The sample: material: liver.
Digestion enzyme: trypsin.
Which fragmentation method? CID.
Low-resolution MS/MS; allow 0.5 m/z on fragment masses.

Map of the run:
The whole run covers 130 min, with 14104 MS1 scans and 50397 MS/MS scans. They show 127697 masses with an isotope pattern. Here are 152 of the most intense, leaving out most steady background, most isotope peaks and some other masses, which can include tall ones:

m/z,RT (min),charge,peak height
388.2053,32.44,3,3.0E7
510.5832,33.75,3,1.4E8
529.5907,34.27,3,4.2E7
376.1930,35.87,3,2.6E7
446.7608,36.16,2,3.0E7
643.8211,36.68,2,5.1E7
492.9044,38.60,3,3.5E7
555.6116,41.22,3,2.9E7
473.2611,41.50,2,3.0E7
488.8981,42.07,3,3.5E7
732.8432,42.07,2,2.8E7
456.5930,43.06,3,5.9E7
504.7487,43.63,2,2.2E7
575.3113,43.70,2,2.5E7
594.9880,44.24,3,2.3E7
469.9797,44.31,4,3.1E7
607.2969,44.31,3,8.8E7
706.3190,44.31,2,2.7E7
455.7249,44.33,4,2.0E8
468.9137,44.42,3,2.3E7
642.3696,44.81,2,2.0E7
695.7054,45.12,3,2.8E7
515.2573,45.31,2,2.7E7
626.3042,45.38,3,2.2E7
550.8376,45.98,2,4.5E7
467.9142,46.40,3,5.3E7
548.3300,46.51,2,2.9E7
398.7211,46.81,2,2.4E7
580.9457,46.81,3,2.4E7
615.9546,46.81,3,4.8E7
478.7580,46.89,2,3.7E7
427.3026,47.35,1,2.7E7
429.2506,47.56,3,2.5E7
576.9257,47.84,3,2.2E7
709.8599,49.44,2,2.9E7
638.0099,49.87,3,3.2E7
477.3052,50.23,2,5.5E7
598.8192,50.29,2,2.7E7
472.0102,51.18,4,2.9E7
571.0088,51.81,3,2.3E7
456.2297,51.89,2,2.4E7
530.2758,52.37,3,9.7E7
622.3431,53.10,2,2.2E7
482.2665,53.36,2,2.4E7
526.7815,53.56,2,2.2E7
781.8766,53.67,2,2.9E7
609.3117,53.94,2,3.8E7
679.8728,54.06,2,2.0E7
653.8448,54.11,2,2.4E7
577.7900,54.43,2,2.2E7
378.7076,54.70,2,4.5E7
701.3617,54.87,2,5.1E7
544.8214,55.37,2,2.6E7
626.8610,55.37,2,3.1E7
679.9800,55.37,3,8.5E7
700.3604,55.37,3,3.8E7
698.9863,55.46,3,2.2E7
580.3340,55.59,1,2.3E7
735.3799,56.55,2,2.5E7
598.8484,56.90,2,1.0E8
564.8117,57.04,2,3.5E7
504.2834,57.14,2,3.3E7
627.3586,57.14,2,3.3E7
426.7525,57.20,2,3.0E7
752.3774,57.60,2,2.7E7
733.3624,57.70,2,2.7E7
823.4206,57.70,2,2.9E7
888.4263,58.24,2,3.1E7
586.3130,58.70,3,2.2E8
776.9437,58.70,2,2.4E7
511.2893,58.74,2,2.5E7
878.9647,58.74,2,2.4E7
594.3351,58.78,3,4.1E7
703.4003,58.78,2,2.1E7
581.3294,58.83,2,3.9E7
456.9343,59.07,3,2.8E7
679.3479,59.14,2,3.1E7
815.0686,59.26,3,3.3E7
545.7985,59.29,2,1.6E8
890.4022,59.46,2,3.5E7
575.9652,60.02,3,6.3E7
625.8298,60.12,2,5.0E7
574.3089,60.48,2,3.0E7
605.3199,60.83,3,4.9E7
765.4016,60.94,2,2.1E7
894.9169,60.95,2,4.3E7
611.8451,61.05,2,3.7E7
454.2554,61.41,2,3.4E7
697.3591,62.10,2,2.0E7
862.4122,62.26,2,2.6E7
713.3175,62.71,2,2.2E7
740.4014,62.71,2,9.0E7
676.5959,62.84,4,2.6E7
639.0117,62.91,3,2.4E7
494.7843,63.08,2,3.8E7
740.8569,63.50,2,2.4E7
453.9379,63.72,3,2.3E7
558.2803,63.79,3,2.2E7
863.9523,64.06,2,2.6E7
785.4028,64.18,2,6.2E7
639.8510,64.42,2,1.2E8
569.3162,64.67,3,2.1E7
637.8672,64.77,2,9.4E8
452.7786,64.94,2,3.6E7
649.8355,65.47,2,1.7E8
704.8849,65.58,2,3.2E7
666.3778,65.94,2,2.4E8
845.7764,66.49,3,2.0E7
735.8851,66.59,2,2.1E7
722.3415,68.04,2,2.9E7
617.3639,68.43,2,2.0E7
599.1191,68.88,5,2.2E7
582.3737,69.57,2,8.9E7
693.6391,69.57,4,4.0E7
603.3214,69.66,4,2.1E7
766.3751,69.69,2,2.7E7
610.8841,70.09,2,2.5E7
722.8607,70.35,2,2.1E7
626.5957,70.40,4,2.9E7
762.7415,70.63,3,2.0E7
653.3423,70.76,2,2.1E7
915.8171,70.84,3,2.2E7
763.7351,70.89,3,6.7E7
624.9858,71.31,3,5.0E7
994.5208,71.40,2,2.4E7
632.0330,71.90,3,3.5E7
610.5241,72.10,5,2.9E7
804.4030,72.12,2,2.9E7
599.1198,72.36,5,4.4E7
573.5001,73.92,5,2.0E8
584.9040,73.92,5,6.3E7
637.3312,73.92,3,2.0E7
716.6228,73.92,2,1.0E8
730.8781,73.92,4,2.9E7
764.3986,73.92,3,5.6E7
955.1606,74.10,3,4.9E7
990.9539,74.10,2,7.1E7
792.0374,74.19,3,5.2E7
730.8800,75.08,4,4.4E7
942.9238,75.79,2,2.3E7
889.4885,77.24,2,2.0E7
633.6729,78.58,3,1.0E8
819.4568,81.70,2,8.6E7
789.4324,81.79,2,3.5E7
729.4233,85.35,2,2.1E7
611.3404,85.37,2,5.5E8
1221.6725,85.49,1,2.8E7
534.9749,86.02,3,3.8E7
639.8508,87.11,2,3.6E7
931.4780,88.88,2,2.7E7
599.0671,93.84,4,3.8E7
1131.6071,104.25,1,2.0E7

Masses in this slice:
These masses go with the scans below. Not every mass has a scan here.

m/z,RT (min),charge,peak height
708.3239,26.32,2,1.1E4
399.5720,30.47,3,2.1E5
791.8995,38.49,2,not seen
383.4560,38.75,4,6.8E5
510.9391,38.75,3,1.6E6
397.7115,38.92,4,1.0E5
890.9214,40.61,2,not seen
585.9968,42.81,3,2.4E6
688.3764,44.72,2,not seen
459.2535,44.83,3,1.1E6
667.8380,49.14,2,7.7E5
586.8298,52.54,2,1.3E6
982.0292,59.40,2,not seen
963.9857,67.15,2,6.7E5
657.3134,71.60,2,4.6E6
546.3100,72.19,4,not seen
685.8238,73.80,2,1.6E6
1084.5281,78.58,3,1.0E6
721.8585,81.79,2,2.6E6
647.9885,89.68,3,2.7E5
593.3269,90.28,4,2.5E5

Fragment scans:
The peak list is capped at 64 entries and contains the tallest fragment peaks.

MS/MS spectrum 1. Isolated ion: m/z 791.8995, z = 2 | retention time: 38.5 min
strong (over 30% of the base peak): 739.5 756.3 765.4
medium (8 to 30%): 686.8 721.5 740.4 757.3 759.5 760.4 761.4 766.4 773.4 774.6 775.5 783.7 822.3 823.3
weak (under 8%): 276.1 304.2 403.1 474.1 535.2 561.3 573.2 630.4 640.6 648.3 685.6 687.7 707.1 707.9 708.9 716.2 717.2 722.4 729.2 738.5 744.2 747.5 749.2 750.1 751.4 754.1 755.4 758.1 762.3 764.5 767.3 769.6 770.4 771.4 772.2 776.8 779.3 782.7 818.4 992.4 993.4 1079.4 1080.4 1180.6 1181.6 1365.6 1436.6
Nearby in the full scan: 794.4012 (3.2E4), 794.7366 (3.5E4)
Suggested sequence: (cam)-VFVTSGLGGM(ox)SGAQAK [0.75]
Matched peaks: a2 = 276.1, b2 = 304.2, y5 = 474.1, y6 = 561.3, b5-H2O = 573.2, b6-H2O = 630.4, b6 = 648.3, b7 = 761.4, b7 M+1 = 762.3, y8 = 765.4, y8 M+1 = 766.4, precursor-NH3²⁺ = 783.7, b8 = 818.4, y9 = 822.3, y9 M+1 = 823.3, y11 = 992.4, y11 M+1 = 993.4, y12 = 1079.4, y12 M+1 = 1080.4, y13 = 1180.6, b14 = 1365.6, b15 = 1436.6

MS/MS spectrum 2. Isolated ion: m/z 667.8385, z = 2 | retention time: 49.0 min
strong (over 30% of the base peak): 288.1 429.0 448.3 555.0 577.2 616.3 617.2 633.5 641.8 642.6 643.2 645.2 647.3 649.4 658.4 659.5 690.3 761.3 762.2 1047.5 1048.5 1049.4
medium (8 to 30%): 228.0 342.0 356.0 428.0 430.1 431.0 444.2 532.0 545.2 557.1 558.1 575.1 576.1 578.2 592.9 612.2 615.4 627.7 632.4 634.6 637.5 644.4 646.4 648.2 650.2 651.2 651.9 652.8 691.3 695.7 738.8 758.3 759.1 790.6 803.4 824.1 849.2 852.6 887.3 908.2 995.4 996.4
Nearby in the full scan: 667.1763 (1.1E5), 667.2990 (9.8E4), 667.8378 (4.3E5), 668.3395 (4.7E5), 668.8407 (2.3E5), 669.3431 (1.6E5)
Suggested sequence: TE(cam)DELLETSLK [0.50]; alternatively (cam)-TEDELLETSLK [0.15]
The peaks do not settle the modification site.
Matched peaks, assuming the first: b2 = 288.1, y4 = 448.3, b4 = 532.0, y5 = 577.2, y5 M+1 = 578.2, b5 = 645.2, y6 = 690.3, b6 = 758.3, y7 = 803.4, b7 = 887.3, y9 = 1047.5, y9 M+1 = 1048.5

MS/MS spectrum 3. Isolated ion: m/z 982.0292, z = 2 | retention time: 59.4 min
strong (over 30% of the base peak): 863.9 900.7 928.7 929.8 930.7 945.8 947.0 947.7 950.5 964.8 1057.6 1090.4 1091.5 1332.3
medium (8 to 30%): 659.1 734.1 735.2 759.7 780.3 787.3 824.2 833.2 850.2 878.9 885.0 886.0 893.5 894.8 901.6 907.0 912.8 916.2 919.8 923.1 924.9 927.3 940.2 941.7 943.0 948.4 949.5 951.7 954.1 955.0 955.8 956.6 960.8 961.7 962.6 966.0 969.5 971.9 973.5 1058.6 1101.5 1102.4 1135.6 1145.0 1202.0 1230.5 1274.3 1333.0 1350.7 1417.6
Suggested sequence: (cam)-IGTIYEGASNIQLNTIAK [0.40]
Matched peaks: y7 = 787.3, y8 = 900.7, y8 M+1 = 901.6, b9 = 949.5, y10 = 1101.5, b13 = 1417.6

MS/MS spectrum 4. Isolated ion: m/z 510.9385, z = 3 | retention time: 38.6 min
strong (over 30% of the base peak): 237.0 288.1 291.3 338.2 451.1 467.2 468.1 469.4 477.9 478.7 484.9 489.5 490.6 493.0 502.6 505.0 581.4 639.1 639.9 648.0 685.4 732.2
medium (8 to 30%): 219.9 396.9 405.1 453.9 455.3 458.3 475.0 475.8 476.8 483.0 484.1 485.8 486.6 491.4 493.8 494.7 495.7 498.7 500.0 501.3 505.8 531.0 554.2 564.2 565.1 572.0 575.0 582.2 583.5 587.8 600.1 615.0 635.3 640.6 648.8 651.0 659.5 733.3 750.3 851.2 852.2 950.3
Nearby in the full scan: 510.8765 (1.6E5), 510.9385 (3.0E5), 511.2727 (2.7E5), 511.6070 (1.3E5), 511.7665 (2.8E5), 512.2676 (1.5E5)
Suggested sequence: VHQEIDEVIGHVR [0.99]
Matched peaks: b2 = 237.0, y5²⁺ = 291.3, y7²⁺ = 405.1, y4 = 468.1, b8²⁺ = 475.8, y12³⁺ = 477.9, precursor-H2O³⁺ = 505.0, y5-NH3 = 564.2, y5 = 581.4, y5 M+1 = 582.2, y11²⁺ = 648.0, b7 = 851.2, b8 = 950.3

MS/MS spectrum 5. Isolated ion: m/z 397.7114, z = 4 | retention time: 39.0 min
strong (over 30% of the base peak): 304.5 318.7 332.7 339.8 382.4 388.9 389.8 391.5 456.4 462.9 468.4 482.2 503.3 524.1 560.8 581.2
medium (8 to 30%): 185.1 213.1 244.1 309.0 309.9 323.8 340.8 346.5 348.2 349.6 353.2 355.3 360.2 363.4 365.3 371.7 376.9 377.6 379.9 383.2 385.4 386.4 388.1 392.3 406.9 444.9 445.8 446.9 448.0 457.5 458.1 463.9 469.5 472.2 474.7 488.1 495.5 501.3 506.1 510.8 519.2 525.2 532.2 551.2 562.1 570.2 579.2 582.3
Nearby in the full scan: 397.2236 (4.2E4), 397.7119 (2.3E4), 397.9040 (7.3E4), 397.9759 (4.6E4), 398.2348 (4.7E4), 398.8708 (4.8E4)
Suggested sequence: (cam)-VHQEIDEVIGHVR [0.30]; alternatively VHQE(cam)IDEVIGHVR [0.05]; alternatively VH(cam)QEIDEVIGHVR [0.05]
The peaks do not settle the modification site.
Matched peaks, assuming the first: b5²⁺ = 332.7, y8²⁺ = 462.9, y4 = 468.4, y4 M+1 = 469.5, b4 = 551.2, b9²⁺ = 560.8, y5 = 581.2, y5 M+1 = 582.3

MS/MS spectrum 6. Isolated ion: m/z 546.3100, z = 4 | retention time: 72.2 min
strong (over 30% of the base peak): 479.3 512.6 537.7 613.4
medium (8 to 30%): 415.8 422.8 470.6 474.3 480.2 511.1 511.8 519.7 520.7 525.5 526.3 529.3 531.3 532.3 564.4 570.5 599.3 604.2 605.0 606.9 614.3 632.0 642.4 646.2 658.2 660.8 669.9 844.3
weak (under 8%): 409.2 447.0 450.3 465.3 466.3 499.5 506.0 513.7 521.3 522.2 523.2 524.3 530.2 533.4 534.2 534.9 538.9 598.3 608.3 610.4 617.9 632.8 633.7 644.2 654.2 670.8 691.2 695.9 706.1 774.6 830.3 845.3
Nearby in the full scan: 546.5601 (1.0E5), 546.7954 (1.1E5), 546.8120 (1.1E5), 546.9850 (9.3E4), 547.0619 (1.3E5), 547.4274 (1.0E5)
Suggested sequence: KAMEIAEALGRIPQTVLWR [0.98]
Matched peaks: y3 = 474.3, b9²⁺ = 479.3, y14³⁺ or b15³⁺ = 537.7, y10²⁺ = 613.4, b12²⁺ = 642.4, y11²⁺ = 669.9, b8 = 844.3, b8 M+1 = 845.3

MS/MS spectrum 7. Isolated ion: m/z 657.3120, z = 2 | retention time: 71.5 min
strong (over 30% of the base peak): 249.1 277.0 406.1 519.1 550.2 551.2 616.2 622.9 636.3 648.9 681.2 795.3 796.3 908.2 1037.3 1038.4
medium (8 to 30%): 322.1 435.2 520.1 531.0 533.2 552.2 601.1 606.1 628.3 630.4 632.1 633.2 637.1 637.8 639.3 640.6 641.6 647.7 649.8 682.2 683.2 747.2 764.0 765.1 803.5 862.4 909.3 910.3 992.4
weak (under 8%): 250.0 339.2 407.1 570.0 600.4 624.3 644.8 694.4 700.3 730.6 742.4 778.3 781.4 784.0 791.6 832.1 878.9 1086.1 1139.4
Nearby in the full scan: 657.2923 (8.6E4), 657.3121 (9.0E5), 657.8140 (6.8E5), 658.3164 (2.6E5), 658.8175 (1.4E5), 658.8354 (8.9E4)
Suggested sequence: FEELNMDLFR [0.99]
Matched peaks: a2 = 249.1, b2 = 277.0, y2 = 322.1, b3 = 406.1, b3 M+1 = 407.1, y3 = 435.2, b4 = 519.1, b4 M+1 = 520.1, y4-NH3 = 533.2, y4 = 550.2, b5 = 633.2, y5 = 681.2, y5 M+1 = 682.2, b6-NH3 = 747.2, y6-NH3 = 778.3, y6 = 795.3, y7 = 908.2, y7 M+1 = 909.3, b8 = 992.4, y8 = 1037.3, y8 M+1 = 1038.4, b9 = 1139.4

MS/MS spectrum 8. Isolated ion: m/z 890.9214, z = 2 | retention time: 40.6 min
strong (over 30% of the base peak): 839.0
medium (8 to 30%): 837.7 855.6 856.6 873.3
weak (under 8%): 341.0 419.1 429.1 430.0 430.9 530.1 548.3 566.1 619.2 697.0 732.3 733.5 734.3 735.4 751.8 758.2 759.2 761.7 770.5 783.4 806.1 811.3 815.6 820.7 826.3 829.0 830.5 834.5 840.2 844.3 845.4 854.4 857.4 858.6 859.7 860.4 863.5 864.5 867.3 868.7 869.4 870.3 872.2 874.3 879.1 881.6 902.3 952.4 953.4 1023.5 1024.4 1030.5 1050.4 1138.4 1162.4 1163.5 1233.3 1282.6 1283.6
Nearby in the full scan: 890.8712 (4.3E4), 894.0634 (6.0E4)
Suggested sequence: AGLEQGSDAGYLAE(cam)SQK [0.55]; alternatively AGLEQGSDAGYLAESQK(cam) [0.15]
The peaks do not settle the modification site.
Matched peaks, assuming the first: y4 = 548.3, y5 = 619.2, y6 = 732.3, y6 M+1 = 733.5, b8 = 758.2, b9-H2O = 811.3, y16²⁺ = 855.6, y8 = 952.4, y9 = 1023.5, y9 M+1 = 1024.4, b12 = 1162.4, b12 M+1 = 1163.5, y12 = 1282.6, y12 M+1 = 1283.6

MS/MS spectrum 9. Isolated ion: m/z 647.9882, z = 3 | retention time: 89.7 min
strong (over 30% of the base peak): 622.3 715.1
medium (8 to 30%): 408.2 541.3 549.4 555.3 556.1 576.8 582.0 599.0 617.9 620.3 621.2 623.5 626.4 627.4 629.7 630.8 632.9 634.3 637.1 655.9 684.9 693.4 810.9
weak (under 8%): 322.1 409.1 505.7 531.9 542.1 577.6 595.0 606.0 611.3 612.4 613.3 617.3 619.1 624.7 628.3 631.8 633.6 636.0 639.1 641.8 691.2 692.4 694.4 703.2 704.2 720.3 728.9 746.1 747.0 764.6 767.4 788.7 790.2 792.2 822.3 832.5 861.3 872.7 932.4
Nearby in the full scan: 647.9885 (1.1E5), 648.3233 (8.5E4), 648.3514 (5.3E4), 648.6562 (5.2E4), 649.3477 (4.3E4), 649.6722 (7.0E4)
Suggested sequence: no reliable match

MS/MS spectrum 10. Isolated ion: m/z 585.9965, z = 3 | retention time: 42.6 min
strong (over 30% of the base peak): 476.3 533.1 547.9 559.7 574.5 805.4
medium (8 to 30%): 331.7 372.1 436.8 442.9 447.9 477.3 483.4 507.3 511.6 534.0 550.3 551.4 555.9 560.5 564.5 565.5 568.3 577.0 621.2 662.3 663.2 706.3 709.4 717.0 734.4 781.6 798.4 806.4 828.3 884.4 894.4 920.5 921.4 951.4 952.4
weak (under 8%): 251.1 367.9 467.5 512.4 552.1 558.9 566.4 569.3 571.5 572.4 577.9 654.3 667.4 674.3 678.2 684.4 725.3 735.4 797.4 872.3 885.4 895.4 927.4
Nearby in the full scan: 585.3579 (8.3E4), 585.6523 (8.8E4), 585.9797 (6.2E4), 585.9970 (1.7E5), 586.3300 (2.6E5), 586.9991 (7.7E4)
Suggested sequence: GHEVVVIAPEASIH(cam)IK [0.70]
Matched peaks: b7²⁺ = 367.9, b9-H2O²⁺ = 442.9, y8²⁺ = 476.3, b10-H2O²⁺ = 507.3, y9²⁺ = 511.6, y4-NH3 = 550.3, b11²⁺ = 552.1, y10²⁺ = 568.3, b6 = 621.2, y5 = 654.3, y12²⁺ = 667.4, y13²⁺ = 717.0, y6 = 725.3, b7 = 734.4, b7 M+1 = 735.4, y14²⁺ = 781.6, b8 or b15²⁺ = 805.4, y8 = 951.4, y8 M+1 = 952.4

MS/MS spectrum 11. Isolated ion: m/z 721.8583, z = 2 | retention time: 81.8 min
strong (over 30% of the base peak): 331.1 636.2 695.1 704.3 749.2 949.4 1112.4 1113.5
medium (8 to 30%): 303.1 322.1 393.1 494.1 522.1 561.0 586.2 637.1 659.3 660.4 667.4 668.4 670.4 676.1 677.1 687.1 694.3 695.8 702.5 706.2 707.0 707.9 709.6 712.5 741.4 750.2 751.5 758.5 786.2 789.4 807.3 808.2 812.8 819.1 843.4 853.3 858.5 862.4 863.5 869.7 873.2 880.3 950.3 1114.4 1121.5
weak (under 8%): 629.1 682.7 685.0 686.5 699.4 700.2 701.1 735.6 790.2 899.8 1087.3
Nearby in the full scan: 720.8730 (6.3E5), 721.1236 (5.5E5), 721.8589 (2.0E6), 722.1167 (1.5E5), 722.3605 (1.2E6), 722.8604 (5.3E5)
Suggested sequence: (cam)-C(cam)LYSLINEAFR [0.65]
Matched peaks: a2 = 303.1, y2 = 322.1, b2 = 331.1, y3 = 393.1, b3 = 494.1, y4 = 522.1, y5 = 636.2, b5-H2O = 676.1, b5 = 694.3, y6 = 749.2, y6 M+1 = 750.2, b6 = 807.3, b6 M+1 = 808.2, y7 = 862.4, y8 = 949.4, y8 M+1 = 950.3, y9 = 1112.4, y9 M+1 = 1113.5, b9 = 1121.5

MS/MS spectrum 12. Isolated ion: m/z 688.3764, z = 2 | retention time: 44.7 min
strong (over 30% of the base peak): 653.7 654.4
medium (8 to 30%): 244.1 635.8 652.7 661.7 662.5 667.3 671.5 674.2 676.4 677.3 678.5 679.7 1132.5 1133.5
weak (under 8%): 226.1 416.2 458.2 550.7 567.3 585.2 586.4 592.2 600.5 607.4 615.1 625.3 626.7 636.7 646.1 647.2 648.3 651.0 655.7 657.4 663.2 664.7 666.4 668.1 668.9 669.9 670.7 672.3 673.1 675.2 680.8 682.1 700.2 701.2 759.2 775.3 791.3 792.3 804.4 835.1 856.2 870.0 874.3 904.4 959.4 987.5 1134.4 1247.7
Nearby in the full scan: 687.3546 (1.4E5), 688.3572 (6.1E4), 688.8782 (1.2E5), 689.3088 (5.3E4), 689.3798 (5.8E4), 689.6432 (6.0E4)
Suggested sequence: KDVELN(deam)GVYIPK [0.75]
Matched peaks: b2 or y2 = 244.1, b5-H2O = 567.3, b5 = 585.2, y6 = 676.4, b6 = 700.2, y7 = 791.3, y8 = 904.4, y10 or b10 = 1132.5, y11 = 1247.7

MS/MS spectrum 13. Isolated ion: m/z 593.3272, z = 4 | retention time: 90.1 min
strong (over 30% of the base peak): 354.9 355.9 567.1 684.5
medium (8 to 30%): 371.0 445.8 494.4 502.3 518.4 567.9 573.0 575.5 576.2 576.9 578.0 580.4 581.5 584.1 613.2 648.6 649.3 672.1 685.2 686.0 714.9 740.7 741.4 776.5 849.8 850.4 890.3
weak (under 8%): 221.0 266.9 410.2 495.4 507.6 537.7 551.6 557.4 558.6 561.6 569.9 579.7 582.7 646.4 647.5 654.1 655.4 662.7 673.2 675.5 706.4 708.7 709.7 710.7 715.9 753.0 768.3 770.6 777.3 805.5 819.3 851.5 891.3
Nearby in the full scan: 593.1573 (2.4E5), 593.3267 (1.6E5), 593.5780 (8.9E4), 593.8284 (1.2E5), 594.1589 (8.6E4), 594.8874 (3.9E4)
Suggested sequence: LDQDTVFALANYILFKGKWK [0.99]
Matched peaks: y12³⁺ = 494.4, y4 = 518.4, b10²⁺ = 537.7, y14³⁺ = 567.1, b5 = 573.0, y5 = 646.4, y10²⁺ = 648.6, b6 = 672.1, b6 M+1 = 673.2, y11²⁺ = 684.5, y18³⁺ = 714.9, y12²⁺ = 741.4, y13²⁺ = 776.5, b7 = 819.3, y14²⁺ = 850.4, b8 = 890.3, b8 M+1 = 891.3

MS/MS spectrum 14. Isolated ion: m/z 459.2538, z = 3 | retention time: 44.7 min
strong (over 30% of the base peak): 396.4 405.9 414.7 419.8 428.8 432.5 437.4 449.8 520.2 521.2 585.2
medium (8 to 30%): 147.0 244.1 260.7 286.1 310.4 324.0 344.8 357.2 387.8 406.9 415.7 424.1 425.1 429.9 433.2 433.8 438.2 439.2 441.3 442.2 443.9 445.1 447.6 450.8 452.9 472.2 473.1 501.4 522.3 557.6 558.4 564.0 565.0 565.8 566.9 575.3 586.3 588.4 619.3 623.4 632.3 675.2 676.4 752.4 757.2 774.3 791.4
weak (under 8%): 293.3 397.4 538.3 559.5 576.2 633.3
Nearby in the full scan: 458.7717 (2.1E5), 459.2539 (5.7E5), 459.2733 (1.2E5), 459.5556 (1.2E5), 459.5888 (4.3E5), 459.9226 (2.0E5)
Suggested sequence: KDVELN(deam)GVYIPK [0.98]
Matched peaks: y1 = 147.0, y2 or b2 = 244.1, b5²⁺ = 293.3, y3 = 357.2, y7²⁺ = 396.4, b8-H2O²⁺ = 419.8, b8²⁺ = 428.8, y8²⁺ = 452.9, b4 = 472.2, b4 M+1 = 473.1, b9-H2O²⁺ = 501.4, y4 = 520.2, y4 M+1 = 521.2, b5 = 585.2, y5 = 619.3, y6 = 676.4, b7 = 757.2, y7 = 791.4

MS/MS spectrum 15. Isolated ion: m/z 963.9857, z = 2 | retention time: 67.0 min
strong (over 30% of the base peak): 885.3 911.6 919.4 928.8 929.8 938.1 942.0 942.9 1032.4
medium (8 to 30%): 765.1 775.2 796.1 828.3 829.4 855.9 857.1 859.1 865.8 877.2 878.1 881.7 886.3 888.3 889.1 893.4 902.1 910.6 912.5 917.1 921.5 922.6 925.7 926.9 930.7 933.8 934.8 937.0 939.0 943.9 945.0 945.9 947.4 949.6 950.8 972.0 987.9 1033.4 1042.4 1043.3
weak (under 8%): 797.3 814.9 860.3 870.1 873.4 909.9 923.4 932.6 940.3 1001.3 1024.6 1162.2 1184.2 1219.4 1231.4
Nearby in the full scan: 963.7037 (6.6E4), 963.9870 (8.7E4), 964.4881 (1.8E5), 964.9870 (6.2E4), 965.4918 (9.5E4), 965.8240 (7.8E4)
Suggested sequence: (cam)-LYNTC(cam)SVFGPDGSLLVK [0.40]
Matched peaks: b6 = 796.1, y8 = 828.3, y8 M+1 = 829.4, b7-H2O = 877.2, y9 = 885.3, y9 M+1 = 886.3, y10 = 1032.4, y10 M+1 = 1033.4, b8 = 1042.4, b8 M+1 = 1043.3

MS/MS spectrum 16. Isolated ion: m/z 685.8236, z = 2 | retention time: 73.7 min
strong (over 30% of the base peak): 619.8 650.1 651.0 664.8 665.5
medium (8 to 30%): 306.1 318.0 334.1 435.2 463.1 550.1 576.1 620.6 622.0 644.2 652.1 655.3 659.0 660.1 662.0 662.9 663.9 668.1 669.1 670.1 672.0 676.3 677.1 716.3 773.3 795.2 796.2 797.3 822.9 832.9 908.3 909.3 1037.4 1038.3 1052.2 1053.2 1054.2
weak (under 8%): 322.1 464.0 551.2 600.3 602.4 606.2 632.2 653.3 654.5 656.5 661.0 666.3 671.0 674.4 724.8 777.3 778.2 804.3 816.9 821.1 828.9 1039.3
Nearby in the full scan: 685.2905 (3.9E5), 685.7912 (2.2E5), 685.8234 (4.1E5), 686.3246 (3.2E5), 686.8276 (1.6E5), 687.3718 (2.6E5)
Compared with scan 7, the neutral mass is about 57.02 Da heavier. Shared peaks include scan 7's y2, y3, y4, y6, y7 and y8. Moved by the same mass: that scan's b2 to 334.1, b3 to 463.1, b4 to 576.1.
Suggested sequence: (cam)-FEELNMDLFR [0.70]
Matched peaks: y2 = 322.1, b2 = 334.1, y3 = 435.2, b3 = 463.1, b3 M+1 = 464.0, y4 = 550.1, y4 M+1 = 551.2, b4 = 576.1, y6-H2O = 777.3, y6 = 795.2, y6 M+1 = 796.2, b6-NH3 = 804.3, y7 = 908.3, y7 M+1 = 909.3, y8 = 1037.4, y8 M+1 = 1038.3

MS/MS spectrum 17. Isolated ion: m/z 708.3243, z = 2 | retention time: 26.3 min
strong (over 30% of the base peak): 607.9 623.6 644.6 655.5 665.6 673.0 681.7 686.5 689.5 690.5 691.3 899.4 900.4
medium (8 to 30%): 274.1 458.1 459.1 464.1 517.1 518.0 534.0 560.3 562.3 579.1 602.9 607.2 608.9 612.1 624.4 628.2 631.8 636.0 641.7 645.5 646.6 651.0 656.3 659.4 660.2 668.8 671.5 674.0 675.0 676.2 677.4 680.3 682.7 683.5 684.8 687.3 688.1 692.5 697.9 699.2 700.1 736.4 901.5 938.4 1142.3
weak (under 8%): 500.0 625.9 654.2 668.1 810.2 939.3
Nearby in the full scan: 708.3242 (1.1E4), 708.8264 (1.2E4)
Suggested sequence: (cam)-SENEPIENEAAR [0.20]; alternatively SE(cam)NEPIENEAAR [0.10]
The peaks do not settle the modification site.
Matched peaks, assuming the first: b2 = 274.1, b4-NH3 = 500.0, b4 = 517.1, y5 = 560.3, y6 = 689.5, y8 = 899.4, y8 M+1 = 900.4, y10 = 1142.3

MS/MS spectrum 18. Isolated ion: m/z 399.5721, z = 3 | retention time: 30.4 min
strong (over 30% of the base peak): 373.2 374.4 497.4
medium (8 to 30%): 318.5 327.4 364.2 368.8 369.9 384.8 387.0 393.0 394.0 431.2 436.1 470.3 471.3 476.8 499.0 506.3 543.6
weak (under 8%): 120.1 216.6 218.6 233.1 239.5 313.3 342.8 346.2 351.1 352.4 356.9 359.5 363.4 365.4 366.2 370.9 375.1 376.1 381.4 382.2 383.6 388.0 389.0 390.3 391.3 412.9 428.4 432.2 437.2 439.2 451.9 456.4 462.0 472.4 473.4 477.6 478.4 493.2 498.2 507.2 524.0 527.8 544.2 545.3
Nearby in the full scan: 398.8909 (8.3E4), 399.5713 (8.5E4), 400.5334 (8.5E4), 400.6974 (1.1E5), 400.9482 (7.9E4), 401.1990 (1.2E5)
Suggested sequence: VRLHFLQRQ [0.90]
Matched peaks: imm F = 120.1, b5²⁺ = 327.4, y3 = 431.2, y3 M+1 = 432.2, b4 = 506.3, b4 M+1 = 507.2, y4 = 544.2, y4 M+1 = 545.3

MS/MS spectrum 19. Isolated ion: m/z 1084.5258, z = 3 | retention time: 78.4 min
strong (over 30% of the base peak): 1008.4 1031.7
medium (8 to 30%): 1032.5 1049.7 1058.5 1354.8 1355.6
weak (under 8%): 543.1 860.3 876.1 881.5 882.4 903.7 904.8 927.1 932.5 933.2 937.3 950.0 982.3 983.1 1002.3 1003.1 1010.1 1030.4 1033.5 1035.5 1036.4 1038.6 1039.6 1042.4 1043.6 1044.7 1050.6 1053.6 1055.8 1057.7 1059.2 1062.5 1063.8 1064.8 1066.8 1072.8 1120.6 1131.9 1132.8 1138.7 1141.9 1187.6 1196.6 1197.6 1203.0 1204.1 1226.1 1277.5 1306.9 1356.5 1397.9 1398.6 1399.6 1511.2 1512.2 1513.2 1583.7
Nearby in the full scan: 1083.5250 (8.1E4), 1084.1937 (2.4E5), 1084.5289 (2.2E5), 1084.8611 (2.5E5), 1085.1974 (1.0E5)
Suggested sequence: SAAPESPGYQWLSDGSGVFEIAEASGVRPGTK isolated at M+1 [0.35]
Matched peaks: y26³⁺ = 903.7, y30³⁺ = 1031.7, y26²⁺ = 1354.8, y29²⁺ = 1511.2

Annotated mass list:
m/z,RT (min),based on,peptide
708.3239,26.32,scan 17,(cam)-SENEPIENEAAR (only a guess)
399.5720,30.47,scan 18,VRLHFLQRQ
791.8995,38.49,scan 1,(cam)-VFVTSGLGGM(ox)SGAQAK (uncertain)
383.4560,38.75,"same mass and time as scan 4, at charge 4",VHQEIDEVIGHVR
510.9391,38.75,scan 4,VHQEIDEVIGHVR
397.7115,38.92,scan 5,(cam)-VHQEIDEVIGHVR (only a guess)
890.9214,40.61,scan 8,AGLEQGSDAGYLAE(cam)SQK (uncertain)
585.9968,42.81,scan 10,GHEVVVIAPEASIH(cam)IK (uncertain)
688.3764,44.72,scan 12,KDVELN(deam)GVYIPK (uncertain)
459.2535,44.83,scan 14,KDVELN(deam)GVYIPK
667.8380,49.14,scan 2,TE(cam)DELLETSLK (only a guess)
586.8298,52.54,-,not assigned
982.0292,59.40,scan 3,(cam)-IGTIYEGASNIQLNTIAK (only a guess)
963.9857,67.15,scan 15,(cam)-LYNTC(cam)SVFGPDGSLLVK (only a guess)
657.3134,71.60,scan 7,FEELNMDLFR
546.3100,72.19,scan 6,KAMEIAEALGRIPQTVLWR
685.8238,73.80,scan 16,(cam)-FEELNMDLFR (uncertain)
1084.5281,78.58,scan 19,SAAPESPGYQWLSDGSGVFEIAEASGVRPGTK isolated at M+1 (only a guess)
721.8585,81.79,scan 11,(cam)-C(cam)LYSLINEAFR (uncertain)
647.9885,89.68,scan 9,not assigned
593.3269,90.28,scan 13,LDQDTVFALANYILFKGKWK